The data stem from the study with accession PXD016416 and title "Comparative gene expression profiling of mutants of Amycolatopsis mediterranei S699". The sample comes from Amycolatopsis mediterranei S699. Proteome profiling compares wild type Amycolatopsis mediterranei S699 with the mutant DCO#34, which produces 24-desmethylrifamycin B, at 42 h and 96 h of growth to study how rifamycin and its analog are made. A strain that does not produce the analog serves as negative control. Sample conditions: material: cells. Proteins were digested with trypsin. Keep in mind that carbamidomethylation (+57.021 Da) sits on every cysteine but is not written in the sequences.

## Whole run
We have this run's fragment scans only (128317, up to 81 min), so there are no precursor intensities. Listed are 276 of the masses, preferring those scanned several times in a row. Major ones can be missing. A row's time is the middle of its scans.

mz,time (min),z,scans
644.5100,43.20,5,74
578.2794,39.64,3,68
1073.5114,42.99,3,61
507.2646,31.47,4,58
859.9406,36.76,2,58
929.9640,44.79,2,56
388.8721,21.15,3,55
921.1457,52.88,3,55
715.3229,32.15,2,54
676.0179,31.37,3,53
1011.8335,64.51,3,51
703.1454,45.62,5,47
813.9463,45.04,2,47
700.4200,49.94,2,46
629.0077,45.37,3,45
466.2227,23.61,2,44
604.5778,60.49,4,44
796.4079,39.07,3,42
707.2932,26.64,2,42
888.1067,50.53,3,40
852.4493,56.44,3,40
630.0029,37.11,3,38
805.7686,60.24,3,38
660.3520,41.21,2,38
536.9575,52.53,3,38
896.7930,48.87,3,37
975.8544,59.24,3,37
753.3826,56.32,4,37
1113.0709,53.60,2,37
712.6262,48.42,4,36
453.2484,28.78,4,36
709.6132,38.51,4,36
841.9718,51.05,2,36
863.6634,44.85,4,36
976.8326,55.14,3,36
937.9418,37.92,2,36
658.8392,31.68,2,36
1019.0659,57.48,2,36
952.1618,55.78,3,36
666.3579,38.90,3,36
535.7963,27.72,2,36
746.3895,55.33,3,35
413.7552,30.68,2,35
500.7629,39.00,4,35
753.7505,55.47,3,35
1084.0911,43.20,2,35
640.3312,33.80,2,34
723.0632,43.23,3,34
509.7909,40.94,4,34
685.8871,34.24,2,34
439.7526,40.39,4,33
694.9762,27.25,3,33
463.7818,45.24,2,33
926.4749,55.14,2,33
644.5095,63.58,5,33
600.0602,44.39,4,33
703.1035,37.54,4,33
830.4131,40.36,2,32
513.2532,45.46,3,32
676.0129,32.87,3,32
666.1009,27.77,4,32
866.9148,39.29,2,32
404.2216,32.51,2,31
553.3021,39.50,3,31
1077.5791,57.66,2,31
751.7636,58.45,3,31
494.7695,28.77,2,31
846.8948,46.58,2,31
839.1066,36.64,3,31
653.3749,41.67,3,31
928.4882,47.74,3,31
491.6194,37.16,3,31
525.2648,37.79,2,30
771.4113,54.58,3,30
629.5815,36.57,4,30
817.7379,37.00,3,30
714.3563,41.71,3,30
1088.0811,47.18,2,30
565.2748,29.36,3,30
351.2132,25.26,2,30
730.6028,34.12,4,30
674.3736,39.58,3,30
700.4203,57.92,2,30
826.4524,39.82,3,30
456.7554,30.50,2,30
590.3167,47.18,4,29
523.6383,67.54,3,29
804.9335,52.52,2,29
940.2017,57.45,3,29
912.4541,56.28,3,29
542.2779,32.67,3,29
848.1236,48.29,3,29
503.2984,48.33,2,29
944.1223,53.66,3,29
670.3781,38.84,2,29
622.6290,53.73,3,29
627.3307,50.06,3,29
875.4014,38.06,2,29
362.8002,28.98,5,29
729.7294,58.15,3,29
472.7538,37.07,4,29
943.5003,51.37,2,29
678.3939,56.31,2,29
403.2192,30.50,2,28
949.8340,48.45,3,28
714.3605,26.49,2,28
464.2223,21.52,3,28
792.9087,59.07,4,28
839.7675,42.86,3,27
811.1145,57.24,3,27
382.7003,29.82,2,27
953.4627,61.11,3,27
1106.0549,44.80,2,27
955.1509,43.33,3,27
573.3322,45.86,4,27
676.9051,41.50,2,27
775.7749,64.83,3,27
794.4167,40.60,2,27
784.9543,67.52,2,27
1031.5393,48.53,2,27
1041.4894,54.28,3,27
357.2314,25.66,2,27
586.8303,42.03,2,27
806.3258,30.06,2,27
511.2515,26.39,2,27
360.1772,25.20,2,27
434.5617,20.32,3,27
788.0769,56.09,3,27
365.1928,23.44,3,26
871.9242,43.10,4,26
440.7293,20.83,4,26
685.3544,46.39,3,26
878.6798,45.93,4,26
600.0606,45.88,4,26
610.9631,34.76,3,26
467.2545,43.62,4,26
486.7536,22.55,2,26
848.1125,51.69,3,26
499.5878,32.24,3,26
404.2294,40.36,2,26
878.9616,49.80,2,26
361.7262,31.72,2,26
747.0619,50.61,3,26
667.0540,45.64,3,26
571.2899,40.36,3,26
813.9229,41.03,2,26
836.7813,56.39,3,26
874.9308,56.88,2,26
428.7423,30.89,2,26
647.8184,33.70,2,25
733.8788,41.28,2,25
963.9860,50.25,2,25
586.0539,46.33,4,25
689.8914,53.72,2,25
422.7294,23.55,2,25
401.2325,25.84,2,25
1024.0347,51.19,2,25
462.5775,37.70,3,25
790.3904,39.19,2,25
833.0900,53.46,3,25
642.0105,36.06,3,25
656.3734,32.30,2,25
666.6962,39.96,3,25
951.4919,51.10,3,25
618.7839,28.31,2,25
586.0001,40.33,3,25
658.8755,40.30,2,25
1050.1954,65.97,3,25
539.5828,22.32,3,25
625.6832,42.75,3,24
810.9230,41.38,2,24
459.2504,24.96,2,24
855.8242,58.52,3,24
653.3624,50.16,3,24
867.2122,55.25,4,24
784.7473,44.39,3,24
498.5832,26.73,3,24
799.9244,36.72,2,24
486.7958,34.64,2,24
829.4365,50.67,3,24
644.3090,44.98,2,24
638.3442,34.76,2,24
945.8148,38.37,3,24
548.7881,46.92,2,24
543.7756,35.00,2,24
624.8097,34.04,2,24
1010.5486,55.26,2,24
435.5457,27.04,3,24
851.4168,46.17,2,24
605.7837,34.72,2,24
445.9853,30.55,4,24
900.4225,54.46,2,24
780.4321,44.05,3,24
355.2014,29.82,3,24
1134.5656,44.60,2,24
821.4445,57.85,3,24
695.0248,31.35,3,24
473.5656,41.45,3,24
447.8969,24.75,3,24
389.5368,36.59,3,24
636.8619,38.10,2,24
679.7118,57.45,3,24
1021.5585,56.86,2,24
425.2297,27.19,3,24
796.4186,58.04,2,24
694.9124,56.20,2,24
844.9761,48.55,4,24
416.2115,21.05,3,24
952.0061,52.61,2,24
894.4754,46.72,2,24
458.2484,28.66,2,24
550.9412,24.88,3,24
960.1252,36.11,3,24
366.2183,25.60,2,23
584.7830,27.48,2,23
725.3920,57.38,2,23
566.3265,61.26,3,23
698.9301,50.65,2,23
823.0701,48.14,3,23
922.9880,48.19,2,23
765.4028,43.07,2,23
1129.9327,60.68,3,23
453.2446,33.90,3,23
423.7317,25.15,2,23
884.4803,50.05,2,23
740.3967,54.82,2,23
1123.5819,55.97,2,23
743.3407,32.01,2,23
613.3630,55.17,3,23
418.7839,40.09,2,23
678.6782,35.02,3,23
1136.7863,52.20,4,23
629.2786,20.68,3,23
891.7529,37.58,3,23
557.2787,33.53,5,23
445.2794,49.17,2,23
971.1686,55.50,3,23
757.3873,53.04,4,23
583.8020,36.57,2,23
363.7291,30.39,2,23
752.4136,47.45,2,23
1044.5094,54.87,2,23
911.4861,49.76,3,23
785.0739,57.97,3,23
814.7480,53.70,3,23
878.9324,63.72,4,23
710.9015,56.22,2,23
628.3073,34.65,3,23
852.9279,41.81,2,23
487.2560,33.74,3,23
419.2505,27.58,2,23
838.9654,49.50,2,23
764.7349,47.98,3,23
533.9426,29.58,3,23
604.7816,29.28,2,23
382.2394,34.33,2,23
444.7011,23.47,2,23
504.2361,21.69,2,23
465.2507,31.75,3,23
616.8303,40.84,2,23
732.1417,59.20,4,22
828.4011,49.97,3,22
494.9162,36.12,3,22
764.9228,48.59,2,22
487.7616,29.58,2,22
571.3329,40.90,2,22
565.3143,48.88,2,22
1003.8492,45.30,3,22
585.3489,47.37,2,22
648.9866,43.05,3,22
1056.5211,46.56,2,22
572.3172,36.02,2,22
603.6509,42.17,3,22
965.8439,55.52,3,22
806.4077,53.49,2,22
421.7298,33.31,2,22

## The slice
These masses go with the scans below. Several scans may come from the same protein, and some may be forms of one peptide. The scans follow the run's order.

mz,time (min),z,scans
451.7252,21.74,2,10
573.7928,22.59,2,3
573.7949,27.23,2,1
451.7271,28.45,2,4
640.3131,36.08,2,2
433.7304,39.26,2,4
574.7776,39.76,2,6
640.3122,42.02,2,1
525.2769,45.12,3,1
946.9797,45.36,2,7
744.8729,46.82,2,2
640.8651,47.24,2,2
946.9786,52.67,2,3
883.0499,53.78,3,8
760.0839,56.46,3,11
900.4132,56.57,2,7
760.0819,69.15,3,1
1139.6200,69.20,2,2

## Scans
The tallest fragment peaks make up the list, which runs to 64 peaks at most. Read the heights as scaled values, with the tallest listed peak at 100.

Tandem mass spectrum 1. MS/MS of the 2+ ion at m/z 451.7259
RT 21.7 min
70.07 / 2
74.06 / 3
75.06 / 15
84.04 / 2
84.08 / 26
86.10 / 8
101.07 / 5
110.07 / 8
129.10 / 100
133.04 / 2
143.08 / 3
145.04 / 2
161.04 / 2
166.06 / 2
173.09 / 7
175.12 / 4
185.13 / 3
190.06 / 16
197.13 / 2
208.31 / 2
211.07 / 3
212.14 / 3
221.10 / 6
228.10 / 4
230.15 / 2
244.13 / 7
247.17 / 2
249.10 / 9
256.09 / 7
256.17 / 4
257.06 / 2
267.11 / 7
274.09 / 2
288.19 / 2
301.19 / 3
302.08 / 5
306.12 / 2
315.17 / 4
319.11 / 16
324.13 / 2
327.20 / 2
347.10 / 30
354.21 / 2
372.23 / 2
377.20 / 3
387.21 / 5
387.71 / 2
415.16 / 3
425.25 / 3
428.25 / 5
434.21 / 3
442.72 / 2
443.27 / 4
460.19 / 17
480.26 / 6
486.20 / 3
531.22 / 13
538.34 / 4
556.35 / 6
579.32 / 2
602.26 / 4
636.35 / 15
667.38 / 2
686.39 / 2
Peptide call: EHGVAYAR - probable, 90%
Interpreted peaks:
84.04,E-H2O immonium
110.07,H immonium
175.12,y1
249.10,b2-H2O
267.11,b2
306.12,b3-H2O
324.13,b3
442.72,prec-H2O 2+
480.26,y4
579.32,y5
636.35,y6

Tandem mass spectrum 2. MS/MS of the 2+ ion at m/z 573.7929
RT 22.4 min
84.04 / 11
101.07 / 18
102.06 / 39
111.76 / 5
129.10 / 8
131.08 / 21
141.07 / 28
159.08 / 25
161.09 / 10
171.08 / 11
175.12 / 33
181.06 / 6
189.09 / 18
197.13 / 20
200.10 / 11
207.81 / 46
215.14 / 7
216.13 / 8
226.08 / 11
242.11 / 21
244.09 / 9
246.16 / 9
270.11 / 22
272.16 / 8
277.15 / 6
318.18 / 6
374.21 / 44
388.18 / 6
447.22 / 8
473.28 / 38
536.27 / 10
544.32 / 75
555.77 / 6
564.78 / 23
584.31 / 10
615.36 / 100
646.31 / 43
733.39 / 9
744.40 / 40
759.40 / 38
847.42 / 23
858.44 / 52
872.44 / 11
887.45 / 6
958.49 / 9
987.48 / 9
Peptide call: TSAQLAQEGGGK - confident, 99%
Interpreted peaks:
84.04,E-H2O immonium
101.07,Q immonium
102.06,E immonium
129.10,y1-H2O
161.09,a2
171.08,b2-H2O
189.09,b2
226.08,internal-EGG-H2O
242.11,b3-H2O
244.09,internal-EGG
318.18,y4
388.18,b4
447.22,y5
564.78,prec-H2O 2+
646.31,y7
759.40,y8
887.45,y9
958.49,y10
Another precursor seems to contribute: GTENEAAVQAR [z=2] - b2 159.08, y1 175.12, y2 246.16, y3 374.21, y4 473.28, y5 544.32, y6 615.36, y7 744.40, y8 858.44, y9 987.48

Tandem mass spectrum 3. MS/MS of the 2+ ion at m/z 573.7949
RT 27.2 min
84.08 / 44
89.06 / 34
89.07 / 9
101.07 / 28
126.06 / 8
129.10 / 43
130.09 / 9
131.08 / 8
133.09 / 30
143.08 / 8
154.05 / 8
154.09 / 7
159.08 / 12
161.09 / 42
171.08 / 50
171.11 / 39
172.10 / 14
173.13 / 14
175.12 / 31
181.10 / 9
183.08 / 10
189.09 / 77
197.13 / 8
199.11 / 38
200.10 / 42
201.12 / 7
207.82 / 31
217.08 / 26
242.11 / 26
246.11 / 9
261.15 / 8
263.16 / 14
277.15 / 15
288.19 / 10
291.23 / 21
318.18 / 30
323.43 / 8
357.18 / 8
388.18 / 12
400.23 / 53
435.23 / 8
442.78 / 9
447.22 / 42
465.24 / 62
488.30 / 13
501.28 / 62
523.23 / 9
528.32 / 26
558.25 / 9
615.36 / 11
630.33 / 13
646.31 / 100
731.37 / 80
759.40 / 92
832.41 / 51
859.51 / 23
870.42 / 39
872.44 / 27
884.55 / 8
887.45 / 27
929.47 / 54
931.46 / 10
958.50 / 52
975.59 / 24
Same precursor as scan 2, but 5 min later. Recurring here: that scan's b2, b4, y4, y5, y7, y8, y9 and y10.
Peptide call: TSAQLAQEGGGK - probable, 90%
Interpreted peaks:
84.08,K-NH3 immonium
101.07,Q immonium
129.10,y1-H2O
130.09,y1-NH3
161.09,a2
171.08,b2-H2O
189.09,b2
242.11,b3-H2O
261.15,y3
318.18,y4
388.18,b4
435.23,y9-H2O 2+
447.22,y5
501.28,b5
558.25,y6-NH3
646.31,y7
759.40,y8
870.42,y9-NH3
887.45,y9
958.50,y10

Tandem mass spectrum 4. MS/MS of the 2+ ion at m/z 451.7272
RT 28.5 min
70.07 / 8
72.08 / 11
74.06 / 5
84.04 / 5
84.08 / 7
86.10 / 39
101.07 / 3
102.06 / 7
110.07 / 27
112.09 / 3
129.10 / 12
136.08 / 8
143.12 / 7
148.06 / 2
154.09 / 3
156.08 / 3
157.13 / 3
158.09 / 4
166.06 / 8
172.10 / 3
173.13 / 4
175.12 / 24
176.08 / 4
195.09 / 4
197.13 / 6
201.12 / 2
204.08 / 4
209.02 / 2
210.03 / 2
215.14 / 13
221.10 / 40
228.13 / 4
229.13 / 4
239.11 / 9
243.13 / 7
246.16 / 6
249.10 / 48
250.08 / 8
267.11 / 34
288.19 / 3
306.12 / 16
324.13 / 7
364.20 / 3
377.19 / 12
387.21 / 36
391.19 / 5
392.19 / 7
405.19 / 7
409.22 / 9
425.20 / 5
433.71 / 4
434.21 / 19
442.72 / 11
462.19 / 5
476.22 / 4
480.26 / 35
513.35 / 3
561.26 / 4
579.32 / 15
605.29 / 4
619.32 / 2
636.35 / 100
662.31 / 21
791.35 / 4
The same precursor as scan 1, but 7 min later. Recurring here: that scan's b2, b3, y1, y4, y5 and y6.
Peptide call: EHGVAYAR - confident, 99%
Interpreted peaks:
72.08,V immonium
84.04,E-H2O immonium
102.06,a1
110.07,H immonium
112.09,R-NH3 immonium
136.08,Y immonium
158.09,y1-NH3
175.12,y1
195.09,internal-HG
228.13,internal-GVA
229.13,y2-NH3
239.11,a2
246.16,y2
249.10,b2-H2O
267.11,b2
306.12,b3-H2O
324.13,b3
387.21,y7 2+
391.19,internal-GVAY
392.19,y3-NH3
405.19,b4-H2O
409.22,y3
442.72,prec-H2O 2+
476.22,b5-H2O
480.26,y4
579.32,y5
619.32,y6-NH3
636.35,y6

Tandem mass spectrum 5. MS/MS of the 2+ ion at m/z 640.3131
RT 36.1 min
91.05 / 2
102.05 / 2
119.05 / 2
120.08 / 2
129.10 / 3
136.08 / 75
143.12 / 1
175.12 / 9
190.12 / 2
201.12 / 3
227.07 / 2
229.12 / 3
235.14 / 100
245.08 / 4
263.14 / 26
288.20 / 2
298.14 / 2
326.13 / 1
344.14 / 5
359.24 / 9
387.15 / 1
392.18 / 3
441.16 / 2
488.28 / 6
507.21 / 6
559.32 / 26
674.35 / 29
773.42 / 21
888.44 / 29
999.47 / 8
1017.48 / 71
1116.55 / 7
Peptide call: YVEDVDAEALR - confident, 99%
Interpreted peaks:
102.05,E immonium
136.08,Y immonium
175.12,y1
201.12,internal-VE-CO
227.07,internal-ED-H2O
229.12,internal-VE
235.14,a2
245.08,internal-ED
263.14,b2
288.20,y2
326.13,internal-VED-H2O
344.14,internal-VED
359.24,y3
387.15,internal-DAEA
392.18,b3
488.28,y4
507.21,b4
559.32,y5
674.35,y6
773.42,y7
888.44,y8
999.47,y9-H2O
1017.48,y9
1116.55,y10

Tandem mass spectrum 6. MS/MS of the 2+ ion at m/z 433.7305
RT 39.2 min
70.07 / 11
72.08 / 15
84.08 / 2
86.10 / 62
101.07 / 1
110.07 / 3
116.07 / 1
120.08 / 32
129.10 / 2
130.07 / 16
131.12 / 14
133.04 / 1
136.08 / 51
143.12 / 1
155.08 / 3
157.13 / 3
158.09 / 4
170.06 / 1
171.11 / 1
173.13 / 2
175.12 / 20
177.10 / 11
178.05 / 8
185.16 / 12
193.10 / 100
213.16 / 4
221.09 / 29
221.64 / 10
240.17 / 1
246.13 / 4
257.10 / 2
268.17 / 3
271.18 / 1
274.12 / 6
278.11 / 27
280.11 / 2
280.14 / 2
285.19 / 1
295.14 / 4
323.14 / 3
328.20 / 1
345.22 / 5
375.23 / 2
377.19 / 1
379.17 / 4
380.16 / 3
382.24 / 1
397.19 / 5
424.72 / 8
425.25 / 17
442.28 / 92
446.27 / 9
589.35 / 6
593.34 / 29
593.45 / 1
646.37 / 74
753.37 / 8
Peptide call: GYGFPGIR - confident, 99%
Interpreted peaks:
70.07,P immonium
86.10,L/I immonium
120.08,F immonium
136.08,Y immonium
143.12,internal-GI-CO
155.08,internal-PG
158.09,y1-NH3
171.11,internal-GI
175.12,y1
193.10,a2
221.09,b2
221.64,y4 2+
268.17,internal-PGI
271.18,y2-NH3
278.11,b3
328.20,y3-NH3
345.22,y3
424.72,prec-H2O 2+
425.25,y4-NH3
442.28,y4
589.35,y5
646.37,y6

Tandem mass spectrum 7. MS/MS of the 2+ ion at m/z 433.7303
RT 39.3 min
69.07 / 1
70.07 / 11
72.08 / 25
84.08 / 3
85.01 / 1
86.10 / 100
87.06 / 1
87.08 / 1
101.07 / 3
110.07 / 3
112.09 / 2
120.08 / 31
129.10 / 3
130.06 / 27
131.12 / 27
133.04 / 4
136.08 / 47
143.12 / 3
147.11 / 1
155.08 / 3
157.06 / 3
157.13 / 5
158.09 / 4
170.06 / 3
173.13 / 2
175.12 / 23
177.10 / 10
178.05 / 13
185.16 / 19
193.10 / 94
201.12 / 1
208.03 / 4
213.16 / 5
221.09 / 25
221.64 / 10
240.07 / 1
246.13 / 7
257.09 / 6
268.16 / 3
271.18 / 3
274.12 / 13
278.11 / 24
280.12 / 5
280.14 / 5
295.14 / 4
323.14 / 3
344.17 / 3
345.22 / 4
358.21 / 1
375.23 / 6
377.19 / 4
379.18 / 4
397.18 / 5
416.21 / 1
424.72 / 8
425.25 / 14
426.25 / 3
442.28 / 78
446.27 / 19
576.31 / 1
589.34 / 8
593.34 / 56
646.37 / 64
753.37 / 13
Same precursor as scan 6 and at about the same time. Recurring here: that scan's b2, b3, y1, y3, y4, y4 2+, y5 and y6.
Peptide call: GYGFPGIR - confident, 99%
Interpreted peaks:
70.07,P immonium
86.10,L/I immonium
112.09,R-NH3 immonium
120.08,F immonium
136.08,Y immonium
155.08,internal-PG
158.09,y1-NH3
175.12,y1
193.10,a2
221.09,b2
221.64,y4 2+
268.16,internal-PGI
271.18,y2-NH3
278.11,b3
345.22,y3
424.72,prec-H2O 2+
425.25,y4-NH3
442.28,y4
589.34,y5
646.37,y6

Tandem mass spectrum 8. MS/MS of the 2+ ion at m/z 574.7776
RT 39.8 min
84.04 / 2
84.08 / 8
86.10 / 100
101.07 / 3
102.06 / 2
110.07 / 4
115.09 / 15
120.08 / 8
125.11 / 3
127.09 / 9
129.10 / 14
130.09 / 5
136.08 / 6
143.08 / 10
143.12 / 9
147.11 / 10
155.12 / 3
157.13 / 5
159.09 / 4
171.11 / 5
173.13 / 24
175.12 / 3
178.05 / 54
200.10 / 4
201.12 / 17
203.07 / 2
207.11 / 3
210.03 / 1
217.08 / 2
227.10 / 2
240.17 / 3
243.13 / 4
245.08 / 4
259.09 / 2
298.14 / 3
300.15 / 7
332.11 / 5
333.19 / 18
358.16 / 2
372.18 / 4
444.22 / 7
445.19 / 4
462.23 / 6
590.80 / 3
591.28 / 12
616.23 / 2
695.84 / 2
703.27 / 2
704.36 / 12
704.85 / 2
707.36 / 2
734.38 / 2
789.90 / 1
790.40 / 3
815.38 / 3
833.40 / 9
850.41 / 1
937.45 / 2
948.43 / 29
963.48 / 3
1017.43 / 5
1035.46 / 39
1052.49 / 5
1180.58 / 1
Peptide call: LSDELEEWK - confident, 99%
Interpreted peaks:
84.04,E-H2O immonium
84.08,K-NH3 immonium
86.10,L/I immonium
102.06,E immonium
129.10,y1-H2O
130.09,y1-NH3
147.11,y1
159.09,W immonium
173.13,a2
201.12,b2
203.07,internal-SD
217.08,internal-DE-CO
243.13,internal-EL
245.08,internal-DE
259.09,internal-EE
298.14,b3-H2O
332.11,internal-SDE
333.19,y2
372.18,internal-ELE
444.22,y3-H2O
462.23,y3
591.28,y4
704.36,y5
833.40,y6
948.43,y7
1035.46,y8

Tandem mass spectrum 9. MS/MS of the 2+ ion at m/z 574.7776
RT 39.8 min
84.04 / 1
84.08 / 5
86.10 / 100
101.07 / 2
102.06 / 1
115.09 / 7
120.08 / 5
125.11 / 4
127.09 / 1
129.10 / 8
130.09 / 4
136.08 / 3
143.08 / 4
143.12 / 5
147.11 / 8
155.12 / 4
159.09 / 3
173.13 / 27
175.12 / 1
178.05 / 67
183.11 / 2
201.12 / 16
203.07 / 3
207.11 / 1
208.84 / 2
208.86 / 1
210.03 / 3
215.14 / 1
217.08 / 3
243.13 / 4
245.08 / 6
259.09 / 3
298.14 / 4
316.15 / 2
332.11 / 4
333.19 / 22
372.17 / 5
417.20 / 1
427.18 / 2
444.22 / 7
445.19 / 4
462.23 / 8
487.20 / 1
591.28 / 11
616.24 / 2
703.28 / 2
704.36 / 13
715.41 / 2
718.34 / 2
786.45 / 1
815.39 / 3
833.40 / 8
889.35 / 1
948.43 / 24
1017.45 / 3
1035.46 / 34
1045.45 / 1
The same precursor as scan 8 and at about the same time. Shared peaks include scan 8's y1, y2, y3, y4, y5, y6, y7 and y8.
Peptide call: LSDELEEWK - confident, 99%
Interpreted peaks:
84.04,E-H2O immonium
84.08,K-NH3 immonium
86.10,L/I immonium
102.06,E immonium
129.10,y1-H2O
130.09,y1-NH3
147.11,y1
159.09,W immonium
173.13,a2
183.11,b2-H2O
201.12,b2
203.07,internal-SD
215.14,internal-EL-CO
217.08,internal-DE-CO
243.13,internal-EL
245.08,internal-DE
259.09,internal-EE
298.14,b3-H2O
316.15,b3
332.11,internal-SDE
333.19,y2
372.17,internal-ELE
417.20,a4
427.18,b4-H2O
444.22,y3-H2O
445.19,b4
462.23,y3
487.20,internal-DELE
591.28,y4
704.36,y5
815.39,y6-H2O
833.40,y6
948.43,y7
1017.45,y8-H2O
1035.46,y8

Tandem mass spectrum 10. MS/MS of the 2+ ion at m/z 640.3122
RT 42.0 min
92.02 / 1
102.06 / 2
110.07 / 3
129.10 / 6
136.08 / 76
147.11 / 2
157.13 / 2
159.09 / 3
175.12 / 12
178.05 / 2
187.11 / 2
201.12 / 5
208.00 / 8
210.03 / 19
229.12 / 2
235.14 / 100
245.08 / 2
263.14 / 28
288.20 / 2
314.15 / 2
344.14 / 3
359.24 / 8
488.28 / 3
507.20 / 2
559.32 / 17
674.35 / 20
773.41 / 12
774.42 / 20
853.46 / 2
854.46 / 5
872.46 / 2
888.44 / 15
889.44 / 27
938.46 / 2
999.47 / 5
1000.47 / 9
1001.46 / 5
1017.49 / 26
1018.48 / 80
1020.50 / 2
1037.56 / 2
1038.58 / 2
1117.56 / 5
The same precursor as scan 5, but 6 min later. The peaks in common include that scan's y2, y3, y4, y5, y6, y7, y8 and y9.
Peptide call: YVEDVDAEALR - confident, 99%
Interpreted peaks:
102.06,E immonium
136.08,Y immonium
175.12,y1
201.12,internal-VE-CO
229.12,internal-VE
235.14,a2
245.08,internal-ED
263.14,b2
288.20,y2
344.14,internal-VED
359.24,y3
488.28,y4
507.20,b4
559.32,y5
674.35,y6
773.41,y7
888.44,y8
999.47,y9-H2O
1000.47,y9-NH3
1017.49,y9

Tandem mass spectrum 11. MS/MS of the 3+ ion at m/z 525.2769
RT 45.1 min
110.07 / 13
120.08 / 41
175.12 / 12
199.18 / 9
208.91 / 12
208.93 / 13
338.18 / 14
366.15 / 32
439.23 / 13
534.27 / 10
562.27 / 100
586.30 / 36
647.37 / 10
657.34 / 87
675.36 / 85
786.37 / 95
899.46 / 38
Peptide call: HGNGPVLIEAFTYR - confident, 99%
Interpreted peaks:
110.07,H immonium
120.08,F immonium
175.12,y1
338.18,y2
366.15,b4
439.23,y3
562.27,b6
586.30,y4
647.37,a7
657.34,y5
675.36,b7
786.37,y6
899.46,y7

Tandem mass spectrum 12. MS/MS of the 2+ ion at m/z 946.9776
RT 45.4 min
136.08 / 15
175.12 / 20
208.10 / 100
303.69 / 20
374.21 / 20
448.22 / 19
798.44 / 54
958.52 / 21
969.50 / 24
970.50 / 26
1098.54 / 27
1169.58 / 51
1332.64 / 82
Peptide call: IFSNVYAEGNPVLDAQR - probable, 90%
Interpreted peaks:
136.08,Y immonium
175.12,y1
374.21,y3
448.22,internal-FSNV
798.44,y7
969.50,y9
970.50,y9 M+1
1098.54,y10
1169.58,y11
1332.64,y12

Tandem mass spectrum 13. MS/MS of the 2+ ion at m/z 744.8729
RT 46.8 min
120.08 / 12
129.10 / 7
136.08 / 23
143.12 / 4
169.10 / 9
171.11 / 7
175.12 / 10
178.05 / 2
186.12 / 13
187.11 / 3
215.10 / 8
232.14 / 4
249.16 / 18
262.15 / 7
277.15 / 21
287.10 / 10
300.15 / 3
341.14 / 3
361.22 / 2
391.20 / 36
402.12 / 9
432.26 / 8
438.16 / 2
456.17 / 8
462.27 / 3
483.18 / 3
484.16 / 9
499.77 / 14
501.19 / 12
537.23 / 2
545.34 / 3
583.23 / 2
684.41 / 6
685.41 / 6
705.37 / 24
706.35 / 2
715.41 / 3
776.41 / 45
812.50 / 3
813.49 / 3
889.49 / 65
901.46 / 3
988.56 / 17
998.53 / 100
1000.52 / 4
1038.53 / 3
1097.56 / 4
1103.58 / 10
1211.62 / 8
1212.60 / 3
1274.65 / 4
Peptide call: VDGNDVLACLAVSR - probable, 90%
Interpreted peaks:
175.12,y1
187.11,a2
215.10,b2
262.15,y2
287.10,internal-DGN
361.22,y3
402.12,internal-DGND
432.26,y4
483.18,b5-H2O
484.16,b5-NH3
501.19,b5
545.34,y5
583.23,b6-NH3
705.37,y6
776.41,y7
889.49,y8
988.56,y9
1103.58,y10
1274.65,y12

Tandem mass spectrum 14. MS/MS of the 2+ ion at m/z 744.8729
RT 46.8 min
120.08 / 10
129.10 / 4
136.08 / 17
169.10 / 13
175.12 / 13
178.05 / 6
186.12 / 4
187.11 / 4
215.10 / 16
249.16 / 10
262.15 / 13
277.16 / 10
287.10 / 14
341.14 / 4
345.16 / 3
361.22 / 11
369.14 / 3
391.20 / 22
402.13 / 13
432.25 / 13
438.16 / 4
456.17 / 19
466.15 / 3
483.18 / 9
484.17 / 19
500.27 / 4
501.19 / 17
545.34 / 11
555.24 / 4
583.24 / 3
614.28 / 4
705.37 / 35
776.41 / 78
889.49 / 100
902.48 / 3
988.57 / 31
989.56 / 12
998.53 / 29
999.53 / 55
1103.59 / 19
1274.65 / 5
Same precursor as scan 13 and at about the same time. Recurring here: scan 13's y4, y5, y6, y7, y8, y9, y10 and y12.
Peptide call: VDGNDVLACLAVSR - probable, 90%
Interpreted peaks:
175.12,y1
187.11,a2
215.10,b2
262.15,y2
287.10,internal-DGN
345.16,internal-LAC
361.22,y3
369.14,b4-NH3
402.13,internal-DGND
432.25,y4
483.18,b5-H2O
484.17,b5-NH3
501.19,b5
545.34,y5
583.24,b6-NH3
705.37,y6
776.41,y7
889.49,y8
988.57,y9
1103.59,y10
1274.65,y12

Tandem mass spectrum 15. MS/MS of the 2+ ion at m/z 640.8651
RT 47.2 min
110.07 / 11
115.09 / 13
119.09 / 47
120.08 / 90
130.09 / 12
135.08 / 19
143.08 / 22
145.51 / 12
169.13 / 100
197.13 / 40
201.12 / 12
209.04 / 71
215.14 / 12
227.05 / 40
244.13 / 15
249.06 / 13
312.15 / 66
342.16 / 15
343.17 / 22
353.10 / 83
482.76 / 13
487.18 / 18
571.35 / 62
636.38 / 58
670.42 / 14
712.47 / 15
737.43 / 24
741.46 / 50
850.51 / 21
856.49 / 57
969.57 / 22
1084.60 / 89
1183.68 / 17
Peptide call: none found

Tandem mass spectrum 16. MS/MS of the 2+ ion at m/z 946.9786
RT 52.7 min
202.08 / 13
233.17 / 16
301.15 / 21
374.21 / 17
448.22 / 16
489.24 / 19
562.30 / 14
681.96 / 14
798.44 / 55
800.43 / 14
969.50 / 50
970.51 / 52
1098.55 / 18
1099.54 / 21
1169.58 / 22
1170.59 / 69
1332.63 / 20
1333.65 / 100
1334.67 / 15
Same precursor as scan 12, but 7 min later. Recurring here: that scan's y3, y7, y9, y10, y11 and y12.
Peptide call: IFSNVYAEGNPVLDAQR - probable, 90%
Interpreted peaks:
233.17,a2
301.15,internal-SNV
374.21,y3
448.22,internal-FSNV
489.24,y4
798.44,y7
969.50,y9
970.51,y9 M+1
1098.55,y10
1099.54,y10 M+1
1169.58,y11
1332.63,y12

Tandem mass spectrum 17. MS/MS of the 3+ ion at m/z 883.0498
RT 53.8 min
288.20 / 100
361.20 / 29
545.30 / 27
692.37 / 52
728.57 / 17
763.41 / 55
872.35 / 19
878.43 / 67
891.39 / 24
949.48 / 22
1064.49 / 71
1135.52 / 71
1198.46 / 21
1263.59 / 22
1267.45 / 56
Peptide call: NGYADHDYFDSVQADADAFAADLR - probable, 90%
Interpreted peaks:
288.20,y2
545.30,y5
692.37,y6
763.41,y7
878.43,y8
949.48,y9
1064.49,y10
1135.52,y11
1263.59,y12
1267.45,b11-H2O

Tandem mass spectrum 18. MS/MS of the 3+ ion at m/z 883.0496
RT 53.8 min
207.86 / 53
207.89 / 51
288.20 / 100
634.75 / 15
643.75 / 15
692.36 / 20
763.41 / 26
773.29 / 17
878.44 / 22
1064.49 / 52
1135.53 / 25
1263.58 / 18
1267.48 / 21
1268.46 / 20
Same precursor as scan 17 and at about the same time. The peaks in common include scan 17's y2, y6, y7, y8, y10, y11 and y12.
Peptide call: NGYADHDYFDSVQADADAFAADLR - probable, 90%
Interpreted peaks:
288.20,y2
692.36,y6
763.41,y7
773.29,b7
878.44,y8
1064.49,y10
1135.53,y11
1263.58,y12
1267.48,b11-H2O
1268.46,b11-NH3

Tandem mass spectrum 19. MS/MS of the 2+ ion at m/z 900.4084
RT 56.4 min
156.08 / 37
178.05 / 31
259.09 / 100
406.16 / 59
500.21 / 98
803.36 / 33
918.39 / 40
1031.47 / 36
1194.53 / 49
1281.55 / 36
Peptide call: EEFLSYLDGFVSAGEH - confident, 99%
Interpreted peaks:
156.08,y1
259.09,b2
406.16,b3
500.21,y5
803.36,y8
918.39,y9
1031.47,y10
1194.53,y11
1281.55,y12

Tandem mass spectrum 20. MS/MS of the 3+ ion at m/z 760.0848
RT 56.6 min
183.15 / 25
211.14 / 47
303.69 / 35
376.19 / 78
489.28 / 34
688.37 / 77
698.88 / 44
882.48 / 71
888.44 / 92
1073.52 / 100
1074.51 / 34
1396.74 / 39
Peptide call: QGQLGIWVPLLGQEAAQIGSGR - probable, 90%
Interpreted peaks:
183.15,internal-PL-CO
211.14,internal-PL
376.19,y4
489.28,y5
688.37,y7
698.88,y14 2+
882.48,b8
888.44,y9
1073.52,y11
1396.74,y14

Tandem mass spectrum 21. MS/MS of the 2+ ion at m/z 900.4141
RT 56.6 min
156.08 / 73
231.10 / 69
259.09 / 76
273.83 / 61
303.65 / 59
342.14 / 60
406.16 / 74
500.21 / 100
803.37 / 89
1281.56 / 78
The same precursor as scan 19 and at about the same time. Recurring here: scan 19's b2, b3, y1, y5, y8 and y12.
Peptide call: EEFLSYLDGFVSAGEH - probable, 90%
Interpreted peaks:
156.08,y1
231.10,a2
259.09,b2
342.14,y3
406.16,b3
500.21,y5
803.37,y8
1281.56,y12

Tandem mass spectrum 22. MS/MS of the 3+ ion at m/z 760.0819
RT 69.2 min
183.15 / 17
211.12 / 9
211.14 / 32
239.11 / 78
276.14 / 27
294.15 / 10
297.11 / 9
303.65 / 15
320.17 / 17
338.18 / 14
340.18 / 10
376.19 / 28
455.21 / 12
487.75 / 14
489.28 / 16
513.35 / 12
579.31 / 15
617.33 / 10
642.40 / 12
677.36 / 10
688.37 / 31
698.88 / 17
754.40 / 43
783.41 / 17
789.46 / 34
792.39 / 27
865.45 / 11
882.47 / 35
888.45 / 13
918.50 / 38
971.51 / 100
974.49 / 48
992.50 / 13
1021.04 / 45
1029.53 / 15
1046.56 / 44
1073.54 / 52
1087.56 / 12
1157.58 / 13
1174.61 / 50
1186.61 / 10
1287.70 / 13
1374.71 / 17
The same precursor as scan 20, but 13 min later. Shared peaks include scan 20's b8, y4, y5, y7, y9, y11 and y14 2+.
Peptide call: QGQLGIWVPLLGQEAAQIGSGR - probable, 90%
Interpreted peaks:
297.11,b3-NH3
376.19,y4
489.28,y5
617.33,y6
688.37,y7
698.88,y14 2+
754.40,prec-NH3 3+
783.41,b7
865.45,b8-NH3
882.47,b8
888.45,y9
1073.54,y11
1186.61,y12
Another precursor seems to contribute: HTVPLEDLSIQQEFERPLK [z=3] - b2 239.11, b3 338.18, y4 513.35, b6 677.36, y6 789.46, b7 792.39, y7 918.50, b9 992.50, y8 1046.56, y9 1174.61, y10 1287.70

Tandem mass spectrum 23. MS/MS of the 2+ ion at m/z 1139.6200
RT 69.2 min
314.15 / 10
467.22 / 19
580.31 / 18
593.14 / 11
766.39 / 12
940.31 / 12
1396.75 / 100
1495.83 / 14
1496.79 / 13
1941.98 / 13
Peptide call: QGQLGIWVPLLGQEAAQIGSGR - possible, 60%
Interpreted peaks:
314.15,b3
467.22,b5-NH3
580.31,b6-NH3
766.39,b7-NH3
1396.75,y14
1495.83,y15

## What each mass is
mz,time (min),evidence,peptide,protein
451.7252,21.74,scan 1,EHGVAYAR,"Pyruvate dehydrogenase (Acetyl-transferring) E1 component, alpha subunit (A0A9R0P7S7)"
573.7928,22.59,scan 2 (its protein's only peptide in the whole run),TSAQLAQEGGGK,Uncharacterized protein (A0A9R0U610) (rests on one peptide)
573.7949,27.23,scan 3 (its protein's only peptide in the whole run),TSAQLAQEGGGK,Uncharacterized protein (A0A9R0U610) (rests on one peptide)
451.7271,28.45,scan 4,EHGVAYAR,"Pyruvate dehydrogenase (Acetyl-transferring) E1 component, alpha subunit (A0A9R0P7S7)"
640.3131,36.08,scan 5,YVEDVDAEALR,"Pyruvate dehydrogenase (Acetyl-transferring) E1 component, alpha subunit (A0A9R0P7S7)"
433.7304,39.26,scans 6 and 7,GYGFPGIR,"Pyruvate dehydrogenase (Acetyl-transferring) E1 component, alpha subunit (A0A9R0P7S7)"
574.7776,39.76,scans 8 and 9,LSDELEEWK,"Pyruvate dehydrogenase (Acetyl-transferring) E1 component, alpha subunit (A0A9R0P7S7)"
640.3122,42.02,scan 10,YVEDVDAEALR,"Pyruvate dehydrogenase (Acetyl-transferring) E1 component, alpha subunit (A0A9R0P7S7)"
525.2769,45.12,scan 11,HGNGPVLIEAFTYR,"Pyruvate dehydrogenase (Acetyl-transferring) E1 component, alpha subunit (A0A9R0P7S7)"
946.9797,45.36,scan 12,IFSNVYAEGNPVLDAQR,"Pyruvate dehydrogenase (Acetyl-transferring) E1 component, alpha subunit (A0A9R0P7S7)"
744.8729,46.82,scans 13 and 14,VDGNDVLACLAVSR,"Pyruvate dehydrogenase (Acetyl-transferring) E1 component, alpha subunit (A0A9R0P7S7)"
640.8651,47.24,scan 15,unassigned,-
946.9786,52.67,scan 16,IFSNVYAEGNPVLDAQR,"Pyruvate dehydrogenase (Acetyl-transferring) E1 component, alpha subunit (A0A9R0P7S7)"
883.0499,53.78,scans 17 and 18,NGYADHDYFDSVQADADAFAADLR,"Pyruvate dehydrogenase (Acetyl-transferring) E1 component, alpha subunit (A0A9R0P7S7)"
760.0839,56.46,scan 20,QGQLGIWVPLLGQEAAQIGSGR,"Pyruvate dehydrogenase (Acetyl-transferring) E1 component, alpha subunit (A0A9R0P7S7)"
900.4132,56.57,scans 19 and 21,EEFLSYLDGFVSAGEH,"Pyruvate dehydrogenase (Acetyl-transferring) E1 component, alpha subunit (A0A9R0P7S7)"
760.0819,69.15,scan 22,QGQLGIWVPLLGQEAAQIGSGR,"Pyruvate dehydrogenase (Acetyl-transferring) E1 component, alpha subunit (A0A9R0P7S7)"
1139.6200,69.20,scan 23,QGQLGIWVPLLGQEAAQIGSGR (uncertain),"Pyruvate dehydrogenase (Acetyl-transferring) E1 component, alpha subunit (A0A9R0P7S7), if the peptide is right"

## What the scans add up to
- Scans 1, 4, 5, 6, 7, 8, 9, 10, 11, 12, 13, 14, 16, 17, 18, 19, 20, 21 and 22: 10 peptides of Pyruvate dehydrogenase (Acetyl-transferring) E1 component, alpha subunit (RAM_47265, A0A9R0P7S7). These scans cover residues 60-70, 92-113, 127-134, 252-273, 281-294, 309-317, 332-355 and 369-401 of its 401 residues. Scan 23 may belong here too.